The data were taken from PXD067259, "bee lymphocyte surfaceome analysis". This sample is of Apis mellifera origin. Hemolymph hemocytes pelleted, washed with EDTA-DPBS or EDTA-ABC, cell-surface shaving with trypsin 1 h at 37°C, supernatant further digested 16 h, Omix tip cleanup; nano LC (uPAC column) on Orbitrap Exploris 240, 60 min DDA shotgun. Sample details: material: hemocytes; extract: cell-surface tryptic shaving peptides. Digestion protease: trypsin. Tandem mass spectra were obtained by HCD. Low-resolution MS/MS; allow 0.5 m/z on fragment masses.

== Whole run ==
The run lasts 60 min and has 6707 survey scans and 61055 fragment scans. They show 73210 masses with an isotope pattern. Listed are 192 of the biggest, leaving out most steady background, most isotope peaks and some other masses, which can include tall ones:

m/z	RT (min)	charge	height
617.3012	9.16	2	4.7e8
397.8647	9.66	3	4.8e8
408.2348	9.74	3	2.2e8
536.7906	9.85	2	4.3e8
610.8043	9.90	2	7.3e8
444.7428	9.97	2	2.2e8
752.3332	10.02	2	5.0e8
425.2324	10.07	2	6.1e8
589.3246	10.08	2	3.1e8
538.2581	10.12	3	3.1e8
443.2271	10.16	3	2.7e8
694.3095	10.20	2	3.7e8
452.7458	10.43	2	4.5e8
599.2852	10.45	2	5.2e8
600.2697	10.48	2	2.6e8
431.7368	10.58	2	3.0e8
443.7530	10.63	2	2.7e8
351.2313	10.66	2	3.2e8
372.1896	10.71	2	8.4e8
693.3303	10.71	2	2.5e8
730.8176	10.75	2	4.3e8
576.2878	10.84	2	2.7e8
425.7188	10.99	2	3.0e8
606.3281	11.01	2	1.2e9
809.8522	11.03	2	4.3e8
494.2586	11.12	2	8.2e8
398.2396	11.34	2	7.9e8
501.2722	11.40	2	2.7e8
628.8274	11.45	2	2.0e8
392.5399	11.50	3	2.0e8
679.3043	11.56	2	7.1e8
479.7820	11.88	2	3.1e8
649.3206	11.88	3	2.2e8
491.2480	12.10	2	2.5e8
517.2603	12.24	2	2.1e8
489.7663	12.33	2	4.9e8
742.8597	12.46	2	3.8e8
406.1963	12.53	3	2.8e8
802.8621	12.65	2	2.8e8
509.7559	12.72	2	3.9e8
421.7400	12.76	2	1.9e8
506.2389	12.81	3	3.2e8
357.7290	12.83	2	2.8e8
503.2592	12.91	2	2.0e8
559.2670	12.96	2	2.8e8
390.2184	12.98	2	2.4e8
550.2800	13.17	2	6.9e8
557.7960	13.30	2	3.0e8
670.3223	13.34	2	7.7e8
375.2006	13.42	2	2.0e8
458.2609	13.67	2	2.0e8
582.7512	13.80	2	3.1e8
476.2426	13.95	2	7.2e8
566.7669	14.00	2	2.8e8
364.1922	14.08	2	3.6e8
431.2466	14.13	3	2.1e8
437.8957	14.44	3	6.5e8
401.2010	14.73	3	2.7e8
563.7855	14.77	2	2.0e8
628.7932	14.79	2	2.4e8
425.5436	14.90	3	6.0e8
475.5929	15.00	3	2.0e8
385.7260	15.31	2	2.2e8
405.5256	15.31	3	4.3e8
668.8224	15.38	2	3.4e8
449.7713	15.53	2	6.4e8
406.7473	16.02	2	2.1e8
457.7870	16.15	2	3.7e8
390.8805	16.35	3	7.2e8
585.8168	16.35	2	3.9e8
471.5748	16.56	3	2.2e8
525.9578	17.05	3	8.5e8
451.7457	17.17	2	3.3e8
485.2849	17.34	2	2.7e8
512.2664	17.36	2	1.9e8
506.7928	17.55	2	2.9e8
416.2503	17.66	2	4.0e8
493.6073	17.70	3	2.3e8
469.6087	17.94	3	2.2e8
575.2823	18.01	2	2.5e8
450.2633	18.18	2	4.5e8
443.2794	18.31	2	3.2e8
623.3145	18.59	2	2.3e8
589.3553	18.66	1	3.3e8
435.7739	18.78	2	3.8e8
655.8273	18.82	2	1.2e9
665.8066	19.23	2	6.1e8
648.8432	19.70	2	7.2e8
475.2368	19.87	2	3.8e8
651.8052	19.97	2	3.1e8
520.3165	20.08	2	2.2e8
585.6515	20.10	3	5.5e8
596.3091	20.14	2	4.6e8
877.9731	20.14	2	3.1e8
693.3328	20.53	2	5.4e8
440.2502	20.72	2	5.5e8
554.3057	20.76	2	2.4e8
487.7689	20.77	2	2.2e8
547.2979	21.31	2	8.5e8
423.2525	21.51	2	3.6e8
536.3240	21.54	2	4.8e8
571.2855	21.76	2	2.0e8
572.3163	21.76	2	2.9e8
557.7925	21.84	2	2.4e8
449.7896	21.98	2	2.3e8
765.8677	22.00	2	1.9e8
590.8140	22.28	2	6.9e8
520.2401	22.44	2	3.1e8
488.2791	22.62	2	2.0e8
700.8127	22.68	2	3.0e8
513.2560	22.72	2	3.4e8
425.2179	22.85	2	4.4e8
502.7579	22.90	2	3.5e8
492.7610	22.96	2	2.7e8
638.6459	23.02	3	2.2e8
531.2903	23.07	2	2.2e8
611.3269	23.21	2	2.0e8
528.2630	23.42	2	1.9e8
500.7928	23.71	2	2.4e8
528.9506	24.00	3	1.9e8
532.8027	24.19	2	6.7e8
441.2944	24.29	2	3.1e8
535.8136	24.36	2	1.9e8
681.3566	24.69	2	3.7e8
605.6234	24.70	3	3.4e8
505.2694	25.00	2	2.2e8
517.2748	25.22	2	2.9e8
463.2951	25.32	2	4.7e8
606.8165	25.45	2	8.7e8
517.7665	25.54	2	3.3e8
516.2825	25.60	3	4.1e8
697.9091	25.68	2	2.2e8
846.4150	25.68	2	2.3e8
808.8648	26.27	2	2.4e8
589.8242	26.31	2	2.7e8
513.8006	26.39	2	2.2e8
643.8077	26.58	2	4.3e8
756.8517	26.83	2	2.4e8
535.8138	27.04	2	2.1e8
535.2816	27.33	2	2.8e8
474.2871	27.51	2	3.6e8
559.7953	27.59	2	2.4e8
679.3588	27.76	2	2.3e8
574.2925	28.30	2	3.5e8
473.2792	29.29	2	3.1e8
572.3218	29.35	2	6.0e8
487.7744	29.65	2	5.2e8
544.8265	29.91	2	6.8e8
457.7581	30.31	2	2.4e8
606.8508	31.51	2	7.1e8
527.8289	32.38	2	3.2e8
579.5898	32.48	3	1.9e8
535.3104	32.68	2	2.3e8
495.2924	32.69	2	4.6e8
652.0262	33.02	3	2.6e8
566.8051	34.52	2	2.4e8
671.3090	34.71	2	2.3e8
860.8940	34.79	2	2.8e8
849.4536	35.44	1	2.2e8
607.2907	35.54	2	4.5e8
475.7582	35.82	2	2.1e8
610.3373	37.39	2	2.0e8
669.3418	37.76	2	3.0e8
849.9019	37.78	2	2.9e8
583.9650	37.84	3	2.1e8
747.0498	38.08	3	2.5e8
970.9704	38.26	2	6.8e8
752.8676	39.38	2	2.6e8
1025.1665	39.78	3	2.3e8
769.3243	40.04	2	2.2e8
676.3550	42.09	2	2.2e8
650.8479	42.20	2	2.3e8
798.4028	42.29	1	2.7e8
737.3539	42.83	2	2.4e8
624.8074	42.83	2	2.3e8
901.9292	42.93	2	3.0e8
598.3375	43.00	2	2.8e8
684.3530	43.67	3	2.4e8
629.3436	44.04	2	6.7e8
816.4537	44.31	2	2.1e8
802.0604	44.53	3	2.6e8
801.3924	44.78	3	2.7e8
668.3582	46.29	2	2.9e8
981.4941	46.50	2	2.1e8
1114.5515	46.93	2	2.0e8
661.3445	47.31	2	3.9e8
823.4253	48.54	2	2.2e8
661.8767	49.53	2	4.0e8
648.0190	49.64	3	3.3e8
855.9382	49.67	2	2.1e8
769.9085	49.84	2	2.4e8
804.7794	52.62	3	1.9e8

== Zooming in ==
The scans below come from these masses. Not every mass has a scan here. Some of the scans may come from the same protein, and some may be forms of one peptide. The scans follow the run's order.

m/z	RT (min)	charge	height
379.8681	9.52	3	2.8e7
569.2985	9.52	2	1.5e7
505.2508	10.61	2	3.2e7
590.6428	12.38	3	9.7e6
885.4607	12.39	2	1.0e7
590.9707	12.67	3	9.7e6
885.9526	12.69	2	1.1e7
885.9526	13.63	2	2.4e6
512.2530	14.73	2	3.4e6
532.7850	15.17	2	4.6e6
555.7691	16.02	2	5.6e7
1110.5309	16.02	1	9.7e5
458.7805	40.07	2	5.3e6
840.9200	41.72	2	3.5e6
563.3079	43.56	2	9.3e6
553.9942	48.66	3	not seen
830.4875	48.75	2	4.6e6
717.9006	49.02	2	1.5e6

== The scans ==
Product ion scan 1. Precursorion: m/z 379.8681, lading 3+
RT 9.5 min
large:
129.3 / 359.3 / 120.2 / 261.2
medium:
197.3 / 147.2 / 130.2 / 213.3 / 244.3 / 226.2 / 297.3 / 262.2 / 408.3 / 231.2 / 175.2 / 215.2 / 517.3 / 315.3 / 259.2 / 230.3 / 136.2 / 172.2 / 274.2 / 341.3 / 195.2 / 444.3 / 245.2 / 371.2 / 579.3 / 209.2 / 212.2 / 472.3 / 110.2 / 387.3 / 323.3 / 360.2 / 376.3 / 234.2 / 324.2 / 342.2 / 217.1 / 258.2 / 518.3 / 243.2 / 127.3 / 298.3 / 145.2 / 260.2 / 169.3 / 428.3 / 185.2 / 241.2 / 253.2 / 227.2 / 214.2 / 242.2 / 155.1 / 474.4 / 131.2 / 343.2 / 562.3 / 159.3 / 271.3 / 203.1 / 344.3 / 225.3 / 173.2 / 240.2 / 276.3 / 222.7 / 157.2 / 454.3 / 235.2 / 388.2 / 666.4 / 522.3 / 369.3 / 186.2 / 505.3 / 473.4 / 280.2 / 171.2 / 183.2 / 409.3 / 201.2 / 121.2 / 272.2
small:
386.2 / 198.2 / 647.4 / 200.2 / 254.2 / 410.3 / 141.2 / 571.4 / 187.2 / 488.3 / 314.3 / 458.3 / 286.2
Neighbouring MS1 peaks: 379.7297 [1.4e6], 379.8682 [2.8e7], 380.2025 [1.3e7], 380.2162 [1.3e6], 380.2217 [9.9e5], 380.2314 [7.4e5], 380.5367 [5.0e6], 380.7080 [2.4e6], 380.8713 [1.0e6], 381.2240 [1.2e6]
Plausible peptides:
1) KTEISGNFNK [0.99]
From: Glutamic acid-rich protein-like (LOC113218556, A0A7M7MK91)
Peak annotations: 147.2 y1; 261.2 y2; 408.3 y3; 522.3 y4; 579.3 y5; 666.4 y6; 230.3 b2; 359.3 b3; 472.3 b4; 129.3 y1-H2O; 243.2 y2-H2O; 212.2 b2-H2O; 341.3 b3-H2O; 444.3 a4; 120.2 imm. F; 360.2 b3 iso1; 409.3 y3 iso1

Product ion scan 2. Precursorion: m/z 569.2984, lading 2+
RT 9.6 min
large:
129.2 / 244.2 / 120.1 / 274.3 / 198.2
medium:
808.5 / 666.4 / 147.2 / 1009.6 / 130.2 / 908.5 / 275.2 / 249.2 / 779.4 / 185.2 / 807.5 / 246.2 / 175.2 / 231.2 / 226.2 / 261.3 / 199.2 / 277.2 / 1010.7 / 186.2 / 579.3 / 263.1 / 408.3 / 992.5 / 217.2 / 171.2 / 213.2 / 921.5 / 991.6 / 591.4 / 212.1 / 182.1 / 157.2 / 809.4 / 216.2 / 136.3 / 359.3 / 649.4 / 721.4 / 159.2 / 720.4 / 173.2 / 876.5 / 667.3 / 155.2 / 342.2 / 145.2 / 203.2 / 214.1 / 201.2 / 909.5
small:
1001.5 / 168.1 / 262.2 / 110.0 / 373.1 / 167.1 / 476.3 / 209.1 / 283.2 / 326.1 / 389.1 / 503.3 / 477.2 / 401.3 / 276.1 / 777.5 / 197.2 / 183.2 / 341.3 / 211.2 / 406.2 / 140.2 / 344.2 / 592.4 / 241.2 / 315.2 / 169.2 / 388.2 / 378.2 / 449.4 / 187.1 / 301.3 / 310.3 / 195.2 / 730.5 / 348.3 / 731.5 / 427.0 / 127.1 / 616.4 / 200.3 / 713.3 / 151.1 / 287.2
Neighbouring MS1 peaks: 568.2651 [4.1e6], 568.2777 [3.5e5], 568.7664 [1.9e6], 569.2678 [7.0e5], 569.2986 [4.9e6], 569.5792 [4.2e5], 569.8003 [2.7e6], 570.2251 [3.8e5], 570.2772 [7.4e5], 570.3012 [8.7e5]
Same neutral mass as scan 1, in a different charge state and at about the same time. The peaks in common include that scan's b3, y1, y2, y3, y5 and y6.
Plausible peptides:
1) KTEISGNFNK [0.99]
From: Glutamic acid-rich protein-like (LOC113218556, A0A7M7MK91)
Peak annotations: 147.2 y1; 261.3 y2; 408.3 y3; 579.3 y5; 666.4 y6; 779.4 y7; 908.5 y8; 1009.6 y9; 359.3 b3; 616.4 b6; 730.5 b7; 129.2 y1-H2O; 244.2 y2-NH3; 649.4 y6-NH3; 992.5 y9-NH3; 212.1 b2-H2O; 213.2 b2-NH3; 341.3 b3-H2O; 342.2 b3-NH3; 120.1 imm. F; 667.3 y6 iso1; 909.5 y8 iso1; 1010.7 y9 iso1

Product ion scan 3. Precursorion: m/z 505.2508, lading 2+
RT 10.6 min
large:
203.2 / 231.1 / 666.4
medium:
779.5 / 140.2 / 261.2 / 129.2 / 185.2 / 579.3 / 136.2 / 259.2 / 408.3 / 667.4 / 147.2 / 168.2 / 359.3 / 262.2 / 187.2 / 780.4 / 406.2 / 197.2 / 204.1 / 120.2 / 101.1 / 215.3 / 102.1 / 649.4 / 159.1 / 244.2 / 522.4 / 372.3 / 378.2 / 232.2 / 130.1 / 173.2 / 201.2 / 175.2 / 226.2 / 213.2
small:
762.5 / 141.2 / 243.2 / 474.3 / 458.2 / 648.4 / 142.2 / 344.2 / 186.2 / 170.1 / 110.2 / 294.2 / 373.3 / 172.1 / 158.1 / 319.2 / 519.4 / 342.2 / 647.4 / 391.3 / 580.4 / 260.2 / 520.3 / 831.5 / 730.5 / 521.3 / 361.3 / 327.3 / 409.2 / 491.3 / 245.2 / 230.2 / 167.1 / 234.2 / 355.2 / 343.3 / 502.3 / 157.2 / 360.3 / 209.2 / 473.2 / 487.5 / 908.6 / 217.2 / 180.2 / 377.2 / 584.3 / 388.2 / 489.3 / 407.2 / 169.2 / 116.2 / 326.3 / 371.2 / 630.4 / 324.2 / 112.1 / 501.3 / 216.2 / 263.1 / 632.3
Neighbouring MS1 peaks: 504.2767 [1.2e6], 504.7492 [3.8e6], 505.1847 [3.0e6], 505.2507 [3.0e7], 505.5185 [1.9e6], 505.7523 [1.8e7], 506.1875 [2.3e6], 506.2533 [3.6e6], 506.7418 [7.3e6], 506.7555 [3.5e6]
Relative to scan 2, this peptide measures about 128.10 Da lighter. The peaks in common include that scan's y1, y2, y3, y5, y6, y7 and y8. Shifted by that mass: that scan's b3 to 231.1 (b2 here).
Plausible peptides:
1) TEISGNFNK [0.99]
From: Glutamic acid-rich protein-like (LOC113218556, A0A7M7MK91)
Peak annotations: 147.2 y1; 261.2 y2; 408.3 y3; 522.4 y4; 579.3 y5; 666.4 y6; 779.5 y7; 908.6 y8; 231.1 b2; 344.2 b3; 129.2 y1-H2O; 243.2 y2-H2O; 391.3 y3-NH3; 648.4 y6-H2O; 649.4 y6-NH3; 213.2 b2-H2O; 326.3 b3-H2O; 584.3 b6-H2O; 203.2 a2; 120.2 imm. F; 409.2 y3 iso1; 580.4 y5 iso1; 667.4 y6 iso1; 780.4 y7 iso1

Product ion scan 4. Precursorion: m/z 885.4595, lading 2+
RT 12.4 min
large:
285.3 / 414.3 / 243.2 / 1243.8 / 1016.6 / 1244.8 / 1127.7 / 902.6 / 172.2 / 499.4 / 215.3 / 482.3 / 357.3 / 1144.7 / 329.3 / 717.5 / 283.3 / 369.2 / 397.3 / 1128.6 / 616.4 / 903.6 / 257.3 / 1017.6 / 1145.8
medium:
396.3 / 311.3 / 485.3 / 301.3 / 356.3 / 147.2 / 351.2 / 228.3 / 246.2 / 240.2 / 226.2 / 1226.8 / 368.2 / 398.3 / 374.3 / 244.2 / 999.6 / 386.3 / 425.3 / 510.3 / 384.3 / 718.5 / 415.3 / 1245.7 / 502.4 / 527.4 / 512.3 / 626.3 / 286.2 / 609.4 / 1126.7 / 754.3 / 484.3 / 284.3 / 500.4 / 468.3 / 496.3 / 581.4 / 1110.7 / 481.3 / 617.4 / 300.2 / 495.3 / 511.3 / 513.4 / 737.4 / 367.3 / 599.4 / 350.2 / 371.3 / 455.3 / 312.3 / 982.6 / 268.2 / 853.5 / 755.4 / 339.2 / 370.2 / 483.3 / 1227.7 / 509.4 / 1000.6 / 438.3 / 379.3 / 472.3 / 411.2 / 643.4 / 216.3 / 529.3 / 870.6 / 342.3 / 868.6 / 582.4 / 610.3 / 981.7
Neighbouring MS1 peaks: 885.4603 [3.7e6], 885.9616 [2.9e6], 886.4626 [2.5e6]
Plausible peptides:
1) LENGIVQNGQTNQQVK [0.99]
From: Glutamic acid-rich protein-like (LOC113218556, A0A7M7MK91)
Peak annotations: 147.2 y1; 246.2 y2; 374.3 y3; 502.4 y4; 616.4 y5; 717.5 y6; 902.6 y8; 1016.6 y9; 1144.7 y10; 1243.8 y11; 243.2 b2; 357.3 b3; 414.3 b4; 527.4 b5; 626.3 b6; 868.6 b8; 228.3 y2-H2O; 356.3 y3-H2O; 485.3 y4-NH3; 599.4 y5-NH3; 999.6 y9-NH3; 339.2 b3-H2O; 396.3 b4-H2O; 397.3 b4-NH3; 509.4 b5-H2O; 510.3 b5-NH3; 609.4 b6-NH3; 737.4 b7-NH3; 215.3 a2; 329.3 a3; 386.3 a4; 499.4 a5; 1126.7 y10-H2O or a11; 415.3 b4 iso1; 617.4 y5 iso1; 718.5 y6 iso1; 903.6 y8 iso1; 1000.6 y9-NH3 iso1; 1017.6 y9 iso1; 1145.8 y10 iso1; 1244.8 y11 iso1

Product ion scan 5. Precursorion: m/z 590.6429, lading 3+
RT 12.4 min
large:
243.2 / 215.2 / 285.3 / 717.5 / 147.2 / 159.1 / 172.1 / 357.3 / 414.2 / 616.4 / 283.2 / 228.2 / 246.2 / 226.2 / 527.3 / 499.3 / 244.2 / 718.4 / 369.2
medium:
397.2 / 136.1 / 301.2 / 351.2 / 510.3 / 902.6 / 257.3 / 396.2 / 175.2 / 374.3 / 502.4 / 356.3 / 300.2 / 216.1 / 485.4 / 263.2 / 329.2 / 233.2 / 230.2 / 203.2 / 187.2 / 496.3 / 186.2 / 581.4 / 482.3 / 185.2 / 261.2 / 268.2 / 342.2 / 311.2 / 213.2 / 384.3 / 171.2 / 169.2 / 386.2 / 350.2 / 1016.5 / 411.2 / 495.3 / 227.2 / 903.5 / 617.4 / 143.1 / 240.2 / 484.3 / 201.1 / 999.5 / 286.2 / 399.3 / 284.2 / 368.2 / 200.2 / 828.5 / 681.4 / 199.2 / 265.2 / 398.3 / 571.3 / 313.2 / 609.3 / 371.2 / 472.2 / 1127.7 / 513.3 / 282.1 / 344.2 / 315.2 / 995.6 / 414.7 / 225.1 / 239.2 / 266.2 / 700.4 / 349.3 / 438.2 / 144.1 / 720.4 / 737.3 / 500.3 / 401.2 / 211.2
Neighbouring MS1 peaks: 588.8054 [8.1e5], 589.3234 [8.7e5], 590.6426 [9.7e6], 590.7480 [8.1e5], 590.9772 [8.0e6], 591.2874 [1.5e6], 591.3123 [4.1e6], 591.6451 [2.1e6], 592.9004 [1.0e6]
The same neutral mass as scan 4, in a different charge state and at about the same time. Recurring here: that scan's y1, y2, y3, y4, y5, y6, y8 and y9.
Plausible peptides:
1) LENGIVQNGQTNQQVK [0.99]
From: Glutamic acid-rich protein-like (LOC113218556, A0A7M7MK91)
Peak annotations: 147.2 y1; 246.2 y2; 374.3 y3; 502.4 y4; 616.4 y5; 717.5 y6; 902.6 y8; 1016.5 y9; 243.2 b2; 357.3 b3; 414.2 b4; 228.2 y2-H2O; 356.3 y3-H2O; 484.3 y4-H2O; 485.4 y4-NH3; 700.4 y6-NH3; 828.5 y7-NH3; 225.1 b2-H2O; 396.2 b4-H2O; 397.2 b4-NH3; 510.3 b5-NH3; 215.2 a2; 329.2 a3; 527.3 b5 or b10^2; 617.4 y5 iso1; 718.4 y6 iso1; 903.5 y8 iso1

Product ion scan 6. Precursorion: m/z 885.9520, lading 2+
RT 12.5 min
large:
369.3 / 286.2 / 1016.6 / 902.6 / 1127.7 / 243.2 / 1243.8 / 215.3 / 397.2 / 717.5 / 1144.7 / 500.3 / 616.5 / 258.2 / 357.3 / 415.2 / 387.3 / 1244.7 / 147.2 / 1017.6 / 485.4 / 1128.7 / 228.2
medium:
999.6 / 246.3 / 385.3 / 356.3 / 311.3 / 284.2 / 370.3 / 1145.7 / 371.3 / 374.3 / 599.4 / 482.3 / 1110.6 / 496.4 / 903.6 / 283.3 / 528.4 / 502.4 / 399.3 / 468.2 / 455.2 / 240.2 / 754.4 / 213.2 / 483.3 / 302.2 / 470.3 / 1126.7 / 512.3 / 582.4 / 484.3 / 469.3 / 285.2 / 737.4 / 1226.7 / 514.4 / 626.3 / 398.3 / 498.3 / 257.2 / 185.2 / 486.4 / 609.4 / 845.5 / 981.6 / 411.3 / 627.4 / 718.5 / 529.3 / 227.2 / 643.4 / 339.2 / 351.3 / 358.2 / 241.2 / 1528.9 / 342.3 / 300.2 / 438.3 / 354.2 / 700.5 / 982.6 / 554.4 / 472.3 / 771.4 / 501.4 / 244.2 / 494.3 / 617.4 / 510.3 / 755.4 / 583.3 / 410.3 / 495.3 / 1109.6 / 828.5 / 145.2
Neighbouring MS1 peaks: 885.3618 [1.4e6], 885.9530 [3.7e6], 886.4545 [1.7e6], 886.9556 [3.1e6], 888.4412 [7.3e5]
Relative to scan 5, the neutral mass is about 0.98 Da heavier. Shared peaks include that scan's y1, y2, y3, y4, y5, y6, y8 and y9.
Plausible peptides:
1) LEN[Deamidated]GIVQNGQTNQQVK [0.95]
From: Glutamic acid-rich protein-like (LOC113218556, A0A7M7MK91)
Peak annotations: 147.2 y1; 246.3 y2; 374.3 y3; 502.4 y4; 616.5 y5; 717.5 y6; 845.5 y7; 902.6 y8; 1016.6 y9; 1144.7 y10; 1243.8 y11; 1528.9 y14; 243.2 b2; 415.2 b4; 528.4 b5; 228.2 y2-H2O; 356.3 y3-H2O; 485.4 y4-NH3; 700.5 y6-NH3; 828.5 y7-NH3; 999.6 y9-NH3; 1126.7 y10-H2O; 1226.7 y11-NH3; 397.2 b4-H2O; 510.3 b5-H2O; 609.4 b6-H2O; 737.4 b7-H2O; 215.3 a2; 387.3 a4; 500.3 a5; 599.4 a6 or y5-NH3; 1127.7 y10-NH3 or a11; 617.4 y5 iso1; 718.5 y6 iso1; 903.6 y8 iso1; 1017.6 y9 iso1; 1145.7 y10 iso1; 1244.7 y11 iso1

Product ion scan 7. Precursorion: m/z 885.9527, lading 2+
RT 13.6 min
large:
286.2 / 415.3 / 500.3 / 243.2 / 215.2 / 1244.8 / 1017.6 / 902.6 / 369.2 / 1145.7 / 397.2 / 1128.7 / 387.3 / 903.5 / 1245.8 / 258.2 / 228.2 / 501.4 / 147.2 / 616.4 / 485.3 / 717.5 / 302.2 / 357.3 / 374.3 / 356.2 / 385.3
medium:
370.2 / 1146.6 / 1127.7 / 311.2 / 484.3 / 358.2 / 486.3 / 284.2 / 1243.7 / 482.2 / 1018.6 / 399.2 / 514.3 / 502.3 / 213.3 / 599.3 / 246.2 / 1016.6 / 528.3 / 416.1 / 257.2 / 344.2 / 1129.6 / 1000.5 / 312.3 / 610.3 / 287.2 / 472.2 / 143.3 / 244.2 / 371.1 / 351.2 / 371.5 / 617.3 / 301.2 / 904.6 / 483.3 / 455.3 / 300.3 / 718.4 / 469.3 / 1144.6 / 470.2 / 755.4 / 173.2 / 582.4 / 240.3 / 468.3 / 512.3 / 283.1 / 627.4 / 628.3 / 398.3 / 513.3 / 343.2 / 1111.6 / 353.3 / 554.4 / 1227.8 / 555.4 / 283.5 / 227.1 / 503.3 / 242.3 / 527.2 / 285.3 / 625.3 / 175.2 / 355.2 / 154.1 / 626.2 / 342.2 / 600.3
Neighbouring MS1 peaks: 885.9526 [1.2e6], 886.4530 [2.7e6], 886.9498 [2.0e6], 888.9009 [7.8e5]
Same precursor as scan 6. Recurring here: scan 6's y2, y3, y5, y6, y8, y9, y10 and y11.
Plausible peptides:
1) LEN[Deamidated]GIVQNGQTNQQVK [0.70]
2) LENGIVQN[Deamidated]GQTNQQVK [0.15]
3) LENGIVQNGQTN[Deamidated]QQVK [0.05]
The site of the modification is ambiguous.
From: Glutamic acid-rich protein-like (LOC113218556, A0A7M7MK91)
Peak annotations (first sequence): 147.2 y1; 246.2 y2; 374.3 y3; 616.4 y5; 717.5 y6; 902.6 y8; 1016.6 y9; 1144.6 y10; 1243.7 y11; 243.2 b2; 358.2 b3; 415.3 b4; 528.3 b5; 627.4 b6; 755.4 b7; 228.2 y2-H2O; 356.2 y3-H2O; 397.2 b4-H2O; 610.3 b6-NH3; 215.2 a2; 387.3 a4; 599.3 y5-NH3 or a6; 1127.7 a11 or y10-NH3; 416.1 b4 iso1; 617.3 y5 iso1; 718.4 y6 iso1

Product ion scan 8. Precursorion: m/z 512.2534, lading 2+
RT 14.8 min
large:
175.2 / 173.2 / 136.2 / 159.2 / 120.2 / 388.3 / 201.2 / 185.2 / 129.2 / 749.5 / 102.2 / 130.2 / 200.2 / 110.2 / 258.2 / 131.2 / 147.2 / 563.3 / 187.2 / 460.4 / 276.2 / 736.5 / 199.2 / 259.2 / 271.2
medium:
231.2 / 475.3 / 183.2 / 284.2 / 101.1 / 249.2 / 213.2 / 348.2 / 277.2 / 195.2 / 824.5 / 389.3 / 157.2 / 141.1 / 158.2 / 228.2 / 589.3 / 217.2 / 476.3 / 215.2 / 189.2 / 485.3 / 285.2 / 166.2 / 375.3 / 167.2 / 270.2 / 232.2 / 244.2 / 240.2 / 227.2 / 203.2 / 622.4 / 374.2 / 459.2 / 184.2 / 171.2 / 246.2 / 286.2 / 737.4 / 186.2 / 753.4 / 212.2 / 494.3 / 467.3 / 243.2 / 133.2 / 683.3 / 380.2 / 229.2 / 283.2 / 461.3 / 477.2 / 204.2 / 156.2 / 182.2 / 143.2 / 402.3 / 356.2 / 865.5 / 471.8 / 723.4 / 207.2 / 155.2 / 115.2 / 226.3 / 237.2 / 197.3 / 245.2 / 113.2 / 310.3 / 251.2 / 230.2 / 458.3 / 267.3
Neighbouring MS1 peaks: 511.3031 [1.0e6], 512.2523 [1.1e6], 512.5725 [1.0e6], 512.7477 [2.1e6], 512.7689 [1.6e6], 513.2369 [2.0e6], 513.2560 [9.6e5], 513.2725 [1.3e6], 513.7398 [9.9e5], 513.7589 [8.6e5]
Plausible peptides:
1) ASEFEAIEK [0.99]
From: Glutamic acid-rich protein-like (LOC113218556, A0A7M7MK91)
Peak annotations: 147.2 y1; 276.2 y2; 389.3 y3; 460.4 y4; 589.3 y5; 736.5 y6; 865.5 y7; 159.2 b2; 129.2 y1-H2O; 141.1 b2-H2O; 270.2 b3-H2O; 120.2 imm. F; 737.4 y6 iso1

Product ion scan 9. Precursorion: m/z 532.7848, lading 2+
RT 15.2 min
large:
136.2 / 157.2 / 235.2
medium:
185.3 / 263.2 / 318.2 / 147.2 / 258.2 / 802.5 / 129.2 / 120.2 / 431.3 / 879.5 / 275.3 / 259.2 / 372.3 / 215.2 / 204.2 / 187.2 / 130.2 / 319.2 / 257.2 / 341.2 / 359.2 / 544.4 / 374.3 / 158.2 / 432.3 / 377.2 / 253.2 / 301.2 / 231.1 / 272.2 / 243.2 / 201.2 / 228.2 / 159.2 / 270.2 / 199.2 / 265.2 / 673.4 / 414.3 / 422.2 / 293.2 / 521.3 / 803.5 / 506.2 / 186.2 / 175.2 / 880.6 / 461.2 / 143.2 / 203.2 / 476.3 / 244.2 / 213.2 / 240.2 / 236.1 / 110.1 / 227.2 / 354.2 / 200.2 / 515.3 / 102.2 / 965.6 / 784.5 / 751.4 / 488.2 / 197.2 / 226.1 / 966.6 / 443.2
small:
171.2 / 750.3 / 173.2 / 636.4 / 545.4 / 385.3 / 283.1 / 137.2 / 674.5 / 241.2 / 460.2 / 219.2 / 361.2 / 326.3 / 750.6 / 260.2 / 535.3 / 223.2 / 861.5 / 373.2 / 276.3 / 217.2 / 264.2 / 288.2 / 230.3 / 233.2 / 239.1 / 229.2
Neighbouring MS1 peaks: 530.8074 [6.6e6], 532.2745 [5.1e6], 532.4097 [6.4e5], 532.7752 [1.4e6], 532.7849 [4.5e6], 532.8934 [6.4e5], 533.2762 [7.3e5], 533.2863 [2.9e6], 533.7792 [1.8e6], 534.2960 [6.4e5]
Plausible peptides:
1) VYEEIINGK [0.99]
From: Glycerol-3-phosphate dehydrogenase [NAD(+)] (726445, A0A7M7MN83)
Peak annotations: 147.2 y1; 204.2 y2; 318.2 y3; 431.3 y4; 544.4 y5; 673.4 y6; 802.5 y7; 965.6 y8; 263.2 b2; 521.3 b4; 861.5 b7; 129.2 y1-H2O; 187.2 y2-NH3; 301.2 y3-NH3; 414.3 y4-NH3; 784.5 y7-H2O; 374.3 b3-H2O; 235.2 a2; 136.2 imm. Y; 545.4 y5 iso1; 674.5 y6 iso1; 803.5 y7 iso1

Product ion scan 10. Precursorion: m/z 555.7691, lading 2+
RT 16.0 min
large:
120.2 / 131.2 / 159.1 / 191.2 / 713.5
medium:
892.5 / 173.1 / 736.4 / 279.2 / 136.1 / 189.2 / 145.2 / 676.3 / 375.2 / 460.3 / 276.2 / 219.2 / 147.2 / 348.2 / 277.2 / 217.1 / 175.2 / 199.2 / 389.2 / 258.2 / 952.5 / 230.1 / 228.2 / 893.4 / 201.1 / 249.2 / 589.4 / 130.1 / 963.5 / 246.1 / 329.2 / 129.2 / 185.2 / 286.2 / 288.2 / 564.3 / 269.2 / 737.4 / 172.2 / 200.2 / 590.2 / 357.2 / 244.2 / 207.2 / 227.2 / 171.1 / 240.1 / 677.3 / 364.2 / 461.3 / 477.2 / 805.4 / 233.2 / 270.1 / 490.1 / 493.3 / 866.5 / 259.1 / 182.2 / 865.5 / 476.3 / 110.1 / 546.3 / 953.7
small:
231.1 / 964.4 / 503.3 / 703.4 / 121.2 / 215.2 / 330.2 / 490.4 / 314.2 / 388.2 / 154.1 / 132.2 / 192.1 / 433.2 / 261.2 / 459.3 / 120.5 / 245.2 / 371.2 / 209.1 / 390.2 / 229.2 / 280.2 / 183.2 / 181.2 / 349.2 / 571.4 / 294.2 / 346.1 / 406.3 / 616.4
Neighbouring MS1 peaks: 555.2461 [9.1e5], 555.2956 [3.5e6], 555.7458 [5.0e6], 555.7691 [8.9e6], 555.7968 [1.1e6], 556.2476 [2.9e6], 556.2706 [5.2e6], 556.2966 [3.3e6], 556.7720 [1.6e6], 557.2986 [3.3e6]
Against scan 8, the neutral mass is about 87.03 Da heavier. Shared peaks include that scan's y1, y2, y3, y4, y5, y6 and y7. Shifted by that mass: scan 8's b2 to 246.1 (b3 here).
Plausible peptides:
1) SASEFEAIEK [0.99]
From: Glutamic acid-rich protein-like (LOC113218556, A0A7M7MK91)
Peak annotations: 147.2 y1; 276.2 y2; 389.2 y3; 460.3 y4; 589.4 y5; 736.4 y6; 865.5 y7; 433.2 y7^2; 952.5 y8; 159.1 b2; 246.1 b3; 375.2 b4; 129.2 y1-H2O; 130.1 y1-NH3; 258.2 y2-H2O; 371.2 y3-H2O; 571.4 y5-H2O; 228.2 b3-H2O; 357.2 b4-H2O; 131.2 a2; 120.2 imm. F; 390.2 y3 iso1; 461.3 y4 iso1; 737.4 y6 iso1; 953.7 y8 iso1

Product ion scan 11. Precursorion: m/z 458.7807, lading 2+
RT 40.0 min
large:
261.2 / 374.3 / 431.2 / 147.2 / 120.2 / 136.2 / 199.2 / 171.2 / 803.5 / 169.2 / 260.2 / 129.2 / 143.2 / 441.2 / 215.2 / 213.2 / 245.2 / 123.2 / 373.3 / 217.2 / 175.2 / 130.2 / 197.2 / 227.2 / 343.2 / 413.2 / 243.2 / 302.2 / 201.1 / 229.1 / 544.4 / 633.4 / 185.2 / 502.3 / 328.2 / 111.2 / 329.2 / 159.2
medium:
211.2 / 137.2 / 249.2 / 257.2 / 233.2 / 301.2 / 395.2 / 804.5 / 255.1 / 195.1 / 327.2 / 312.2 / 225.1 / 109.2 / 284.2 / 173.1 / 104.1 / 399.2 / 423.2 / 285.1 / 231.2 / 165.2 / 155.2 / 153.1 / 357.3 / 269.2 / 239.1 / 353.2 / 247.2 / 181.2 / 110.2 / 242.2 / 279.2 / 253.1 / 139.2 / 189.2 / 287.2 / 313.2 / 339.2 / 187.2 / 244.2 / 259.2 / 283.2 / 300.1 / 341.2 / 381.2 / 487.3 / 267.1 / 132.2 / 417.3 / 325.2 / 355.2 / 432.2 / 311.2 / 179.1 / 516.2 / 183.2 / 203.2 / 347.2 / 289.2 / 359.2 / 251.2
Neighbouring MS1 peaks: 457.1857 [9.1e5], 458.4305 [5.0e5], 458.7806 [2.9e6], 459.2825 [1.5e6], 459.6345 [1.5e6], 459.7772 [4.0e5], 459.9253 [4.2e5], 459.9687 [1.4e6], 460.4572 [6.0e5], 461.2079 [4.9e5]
Plausible peptides:
1) LGLMEIIK [0.90]
From: Glycerol-3-phosphate dehydrogenase [NAD(+)] (726445, A0A7M7MN83)
Peak annotations: 147.2 y1; 260.2 y2; 373.3 y3; 502.3 y4; 633.4 y5; 803.5 y7; 171.2 b2; 284.2 b3; 544.4 b5; 242.2 y2-H2O; 153.1 b2-H2O; 143.2 a2; 104.1 imm. M; 804.5 y7 iso1

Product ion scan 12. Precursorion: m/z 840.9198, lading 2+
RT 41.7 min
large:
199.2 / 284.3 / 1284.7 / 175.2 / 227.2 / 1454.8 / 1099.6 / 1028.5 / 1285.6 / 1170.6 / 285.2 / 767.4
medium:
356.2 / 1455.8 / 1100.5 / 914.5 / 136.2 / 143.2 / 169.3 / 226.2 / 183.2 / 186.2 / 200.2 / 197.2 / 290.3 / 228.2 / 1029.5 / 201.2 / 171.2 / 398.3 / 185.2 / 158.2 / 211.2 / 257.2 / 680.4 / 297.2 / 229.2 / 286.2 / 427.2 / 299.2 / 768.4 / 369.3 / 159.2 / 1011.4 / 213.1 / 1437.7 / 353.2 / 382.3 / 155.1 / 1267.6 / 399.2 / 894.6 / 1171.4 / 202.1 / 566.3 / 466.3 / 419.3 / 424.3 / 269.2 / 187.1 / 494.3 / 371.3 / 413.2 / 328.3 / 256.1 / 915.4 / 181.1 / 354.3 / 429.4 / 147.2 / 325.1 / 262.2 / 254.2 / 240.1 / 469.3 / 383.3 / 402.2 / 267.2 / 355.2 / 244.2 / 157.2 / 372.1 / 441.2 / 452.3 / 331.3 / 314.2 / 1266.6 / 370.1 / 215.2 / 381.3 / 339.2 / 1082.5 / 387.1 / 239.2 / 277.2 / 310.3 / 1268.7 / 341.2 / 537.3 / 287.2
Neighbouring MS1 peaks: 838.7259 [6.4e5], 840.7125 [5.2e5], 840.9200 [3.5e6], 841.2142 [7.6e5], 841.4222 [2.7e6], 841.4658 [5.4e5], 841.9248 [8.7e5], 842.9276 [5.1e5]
Plausible peptides:
1) IIGINAANFSNFEDR [0.99]
From: Glycerol-3-phosphate dehydrogenase [NAD(+)] (726445, A0A7M7MN83)
Peak annotations: 175.2 y1; 290.3 y2; 419.3 y3; 566.3 y4; 680.4 y5; 767.4 y6; 914.5 y7; 1028.5 y8; 1099.6 y9; 1170.6 y10; 1284.7 y11; 1454.8 y13; 227.2 b2; 284.3 b3; 157.2 y1-H2O; 158.2 y1-NH3; 402.2 y3-NH3; 1011.4 y8-NH3; 1082.5 y9-NH3; 1266.6 y11-H2O; 1267.6 y11-NH3; 1437.7 y13-NH3; 494.3 b5-NH3; 199.2 a2; 369.3 a4; 768.4 y6 iso1; 915.4 y7 iso1; 1029.5 y8 iso1; 1100.5 y9 iso1; 1171.4 y10 iso1; 1268.7 y11-NH3 iso1; 1285.6 y11 iso1; 1455.8 y13 iso1

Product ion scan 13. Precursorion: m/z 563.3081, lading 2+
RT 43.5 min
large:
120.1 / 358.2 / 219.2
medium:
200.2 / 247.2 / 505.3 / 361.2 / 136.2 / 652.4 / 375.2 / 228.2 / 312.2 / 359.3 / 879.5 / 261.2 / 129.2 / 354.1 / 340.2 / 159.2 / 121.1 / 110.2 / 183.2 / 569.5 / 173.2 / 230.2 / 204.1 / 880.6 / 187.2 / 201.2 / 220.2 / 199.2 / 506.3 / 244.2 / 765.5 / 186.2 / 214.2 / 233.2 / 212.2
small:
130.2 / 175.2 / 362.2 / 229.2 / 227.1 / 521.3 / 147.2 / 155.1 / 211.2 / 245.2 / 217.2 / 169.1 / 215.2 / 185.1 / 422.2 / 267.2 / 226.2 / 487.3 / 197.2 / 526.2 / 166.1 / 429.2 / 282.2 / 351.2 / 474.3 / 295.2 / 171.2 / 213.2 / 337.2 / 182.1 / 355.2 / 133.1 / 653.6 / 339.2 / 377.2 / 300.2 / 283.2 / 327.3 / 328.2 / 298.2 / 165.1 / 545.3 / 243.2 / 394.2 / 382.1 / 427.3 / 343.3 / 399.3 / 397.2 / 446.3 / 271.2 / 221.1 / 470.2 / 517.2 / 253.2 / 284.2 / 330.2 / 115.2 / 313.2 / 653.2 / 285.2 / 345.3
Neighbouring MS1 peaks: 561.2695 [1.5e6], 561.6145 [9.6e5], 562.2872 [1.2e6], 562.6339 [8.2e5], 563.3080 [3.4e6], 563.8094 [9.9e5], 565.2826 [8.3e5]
Plausible peptides:
1) FVNIFFPGGK [0.99]
From: Glycerol-3-phosphate dehydrogenase [NAD(+)] (726445, A0A7M7MN83)
Peak annotations: 147.2 y1; 204.1 y2; 261.2 y3; 358.2 y4; 505.3 y5; 652.4 y6; 765.5 y7; 879.5 y8; 247.2 b2; 361.2 b3; 474.3 b4; 129.2 y1-H2O; 186.2 y2-H2O; 187.2 y2-NH3; 243.2 y3-H2O; 340.2 y4-H2O; 343.3 b3-H2O; 219.2 a2; 446.3 a4; 359.3 y4 iso1; 362.2 b3 iso1; 506.3 y5 iso1; 653.2 y6 iso1; 880.6 y8 iso1

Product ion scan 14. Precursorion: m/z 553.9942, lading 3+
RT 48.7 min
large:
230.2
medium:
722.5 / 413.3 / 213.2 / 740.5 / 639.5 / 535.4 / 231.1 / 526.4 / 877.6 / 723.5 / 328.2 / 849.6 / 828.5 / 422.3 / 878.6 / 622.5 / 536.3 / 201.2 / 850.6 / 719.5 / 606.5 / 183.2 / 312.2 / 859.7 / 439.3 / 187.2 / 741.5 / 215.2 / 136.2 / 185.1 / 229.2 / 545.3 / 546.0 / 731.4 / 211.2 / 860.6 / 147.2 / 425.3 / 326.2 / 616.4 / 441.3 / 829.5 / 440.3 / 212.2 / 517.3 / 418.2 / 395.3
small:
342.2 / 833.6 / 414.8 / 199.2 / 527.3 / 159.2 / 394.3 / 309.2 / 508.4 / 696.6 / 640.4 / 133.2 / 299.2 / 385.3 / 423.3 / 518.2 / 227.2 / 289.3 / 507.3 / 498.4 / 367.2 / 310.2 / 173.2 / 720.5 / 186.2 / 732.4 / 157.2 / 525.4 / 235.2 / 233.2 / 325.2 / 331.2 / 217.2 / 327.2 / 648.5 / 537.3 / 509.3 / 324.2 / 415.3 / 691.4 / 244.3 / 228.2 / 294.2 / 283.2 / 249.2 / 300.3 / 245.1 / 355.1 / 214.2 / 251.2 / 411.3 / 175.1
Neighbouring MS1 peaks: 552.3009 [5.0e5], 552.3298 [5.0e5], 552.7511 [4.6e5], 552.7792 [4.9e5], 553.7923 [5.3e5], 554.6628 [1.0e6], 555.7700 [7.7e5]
Plausible peptides:
1) LPPNIIAIPDVVEAAK [0.90]
From: Glycerol-3-phosphate dehydrogenase [NAD(+)] (726445, A0A7M7MN83)
Peak annotations: 147.2 y1; 289.3 y3; 418.2 y4; 616.4 y6; 731.4 y7; 828.5 y8; 211.2 b2; 422.3 b4; 535.4 b5; 648.5 b6; 719.5 b7; 201.2 y2-NH3; 720.5 b7 iso1; 829.5 y8 iso1

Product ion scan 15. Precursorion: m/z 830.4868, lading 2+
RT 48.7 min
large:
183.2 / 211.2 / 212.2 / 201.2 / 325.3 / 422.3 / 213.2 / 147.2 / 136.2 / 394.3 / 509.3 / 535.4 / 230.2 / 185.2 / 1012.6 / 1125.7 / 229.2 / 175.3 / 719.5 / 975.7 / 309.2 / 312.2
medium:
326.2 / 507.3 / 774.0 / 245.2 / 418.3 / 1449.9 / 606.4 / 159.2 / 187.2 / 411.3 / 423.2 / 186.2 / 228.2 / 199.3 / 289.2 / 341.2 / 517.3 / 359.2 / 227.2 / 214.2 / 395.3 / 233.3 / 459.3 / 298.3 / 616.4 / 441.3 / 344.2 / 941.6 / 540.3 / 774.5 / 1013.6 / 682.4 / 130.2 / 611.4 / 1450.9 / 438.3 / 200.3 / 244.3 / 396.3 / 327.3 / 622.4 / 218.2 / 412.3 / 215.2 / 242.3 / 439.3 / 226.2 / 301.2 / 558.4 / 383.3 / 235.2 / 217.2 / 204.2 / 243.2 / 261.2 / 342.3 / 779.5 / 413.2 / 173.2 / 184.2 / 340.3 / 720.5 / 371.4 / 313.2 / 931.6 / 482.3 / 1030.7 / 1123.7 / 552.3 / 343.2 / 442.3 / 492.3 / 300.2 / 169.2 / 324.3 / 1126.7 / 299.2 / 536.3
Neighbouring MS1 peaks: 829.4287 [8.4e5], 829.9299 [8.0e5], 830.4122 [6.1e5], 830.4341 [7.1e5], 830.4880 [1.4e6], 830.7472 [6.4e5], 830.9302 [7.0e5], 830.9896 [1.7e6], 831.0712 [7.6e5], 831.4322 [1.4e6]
The same neutral mass as scan 14, in a different charge state and at about the same time. Recurring here: that scan's b2, b4, b5, b7, y1, y3, y4 and y6.
Plausible peptides:
1) LPPNIIAIPDVVEAAK [0.99]
From: Glycerol-3-phosphate dehydrogenase [NAD(+)] (726445, A0A7M7MN83)
Peak annotations: 147.2 y1; 218.2 y2; 289.2 y3; 418.3 y4; 517.3 y5; 616.4 y6; 941.6 y9; 1012.6 y10; 1125.7 y11; 1449.9 y14; 774.0 y15^2; 211.2 b2; 422.3 b4; 535.4 b5; 719.5 b7; 201.2 y2-NH3; 183.2 a2; 394.3 a4; 507.3 a5; 536.3 b5 iso1; 720.5 b7 iso1; 1013.6 y10 iso1; 1450.9 y14 iso1

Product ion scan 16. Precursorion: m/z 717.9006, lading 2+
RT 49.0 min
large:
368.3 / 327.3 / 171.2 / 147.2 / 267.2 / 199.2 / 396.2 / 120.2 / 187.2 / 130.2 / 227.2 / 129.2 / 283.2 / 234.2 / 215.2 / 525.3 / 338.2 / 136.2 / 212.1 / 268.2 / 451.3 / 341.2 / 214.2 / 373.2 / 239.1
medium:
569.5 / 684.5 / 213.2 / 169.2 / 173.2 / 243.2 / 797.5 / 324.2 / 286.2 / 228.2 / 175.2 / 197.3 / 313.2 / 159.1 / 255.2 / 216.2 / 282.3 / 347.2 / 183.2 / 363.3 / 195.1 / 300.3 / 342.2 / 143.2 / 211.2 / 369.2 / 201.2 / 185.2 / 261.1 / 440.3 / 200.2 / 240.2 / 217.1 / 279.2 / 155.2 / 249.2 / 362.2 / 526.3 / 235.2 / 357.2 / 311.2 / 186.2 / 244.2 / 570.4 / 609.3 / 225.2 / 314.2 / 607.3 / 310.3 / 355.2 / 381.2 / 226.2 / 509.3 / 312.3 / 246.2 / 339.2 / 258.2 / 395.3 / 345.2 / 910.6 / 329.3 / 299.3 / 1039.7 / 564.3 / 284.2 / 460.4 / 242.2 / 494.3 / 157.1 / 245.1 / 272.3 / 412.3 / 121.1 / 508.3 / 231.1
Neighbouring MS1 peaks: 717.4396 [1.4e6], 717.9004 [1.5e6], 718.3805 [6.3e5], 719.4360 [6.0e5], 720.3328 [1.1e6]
Plausible peptides:
1) [Gln->pyro-Glu]-QGGGIELISHIISK [0.90]
From: Glycerol-3-phosphate dehydrogenase [NAD(+)] (726445, A0A7M7MN83)
Peak annotations: 147.2 y1; 234.2 y2; 347.2 y3; 460.4 y4; 684.5 y6; 797.5 y7; 910.6 y8; 1039.7 y9; 169.2 b2; 283.2 b4; 396.2 b5; 525.3 b6; 129.2 y1-H2O; 329.3 y3-H2O; 508.3 b6-NH3; 255.2 a4; 368.3 a5

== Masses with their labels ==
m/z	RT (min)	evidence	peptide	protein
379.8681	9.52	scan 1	KTEISGNFNK	Glutamic acid-rich protein-like (A0A7M7MK91)
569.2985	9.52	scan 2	KTEISGNFNK	Glutamic acid-rich protein-like (A0A7M7MK91)
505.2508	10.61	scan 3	TEISGNFNK	Glutamic acid-rich protein-like (A0A7M7MK91)
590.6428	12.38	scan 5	LENGIVQNGQTNQQVK	Glutamic acid-rich protein-like (A0A7M7MK91)
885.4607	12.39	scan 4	LENGIVQNGQTNQQVK	Glutamic acid-rich protein-like (A0A7M7MK91)
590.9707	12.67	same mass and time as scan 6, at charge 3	LEN[Deamidated]GIVQNGQTNQQVK	Glutamic acid-rich protein-like (A0A7M7MK91)
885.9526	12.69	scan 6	LEN[Deamidated]GIVQNGQTNQQVK	Glutamic acid-rich protein-like (A0A7M7MK91)
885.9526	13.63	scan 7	LEN[Deamidated]GIVQNGQTNQQVK (site uncertain)	Glutamic acid-rich protein-like (A0A7M7MK91)
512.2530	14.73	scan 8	ASEFEAIEK	Glutamic acid-rich protein-like (A0A7M7MK91)
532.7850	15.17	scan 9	VYEEIINGK	Glycerol-3-phosphate dehydrogenase [NAD(+)] (A0A7M7MN83)
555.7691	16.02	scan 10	SASEFEAIEK	Glutamic acid-rich protein-like (A0A7M7MK91)
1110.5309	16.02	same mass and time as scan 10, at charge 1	SASEFEAIEK	Glutamic acid-rich protein-like (A0A7M7MK91)
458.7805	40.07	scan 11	LGLMEIIK	Glycerol-3-phosphate dehydrogenase [NAD(+)] (A0A7M7MN83)
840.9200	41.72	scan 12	IIGINAANFSNFEDR	Glycerol-3-phosphate dehydrogenase [NAD(+)] (A0A7M7MN83)
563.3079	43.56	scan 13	FVNIFFPGGK	Glycerol-3-phosphate dehydrogenase [NAD(+)] (A0A7M7MN83)
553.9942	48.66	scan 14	LPPNIIAIPDVVEAAK	Glycerol-3-phosphate dehydrogenase [NAD(+)] (A0A7M7MN83)
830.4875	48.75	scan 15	LPPNIIAIPDVVEAAK	Glycerol-3-phosphate dehydrogenase [NAD(+)] (A0A7M7MN83)
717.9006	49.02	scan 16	[Gln->pyro-Glu]-QGGGIELISHIISK	Glycerol-3-phosphate dehydrogenase [NAD(+)] (A0A7M7MN83)

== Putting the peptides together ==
- Scans 1, 2, 3, 4, 5, 6, 7, 8 and 10: 5 peptides of Glutamic acid-rich protein-like (LOC113218556, A0A7M7MK91). These scans cover residues 14-33 and 40-55 of its 483 residues.
- Scans 9, 11, 12, 13, 14, 15 and 16: 6 peptides of Glycerol-3-phosphate dehydrogenase [NAD(+)] (726445, A0A7M7MN83). These scans cover residues 22-36, 41-49, 70-85, 127-140 and 232-249 of its 368 residues.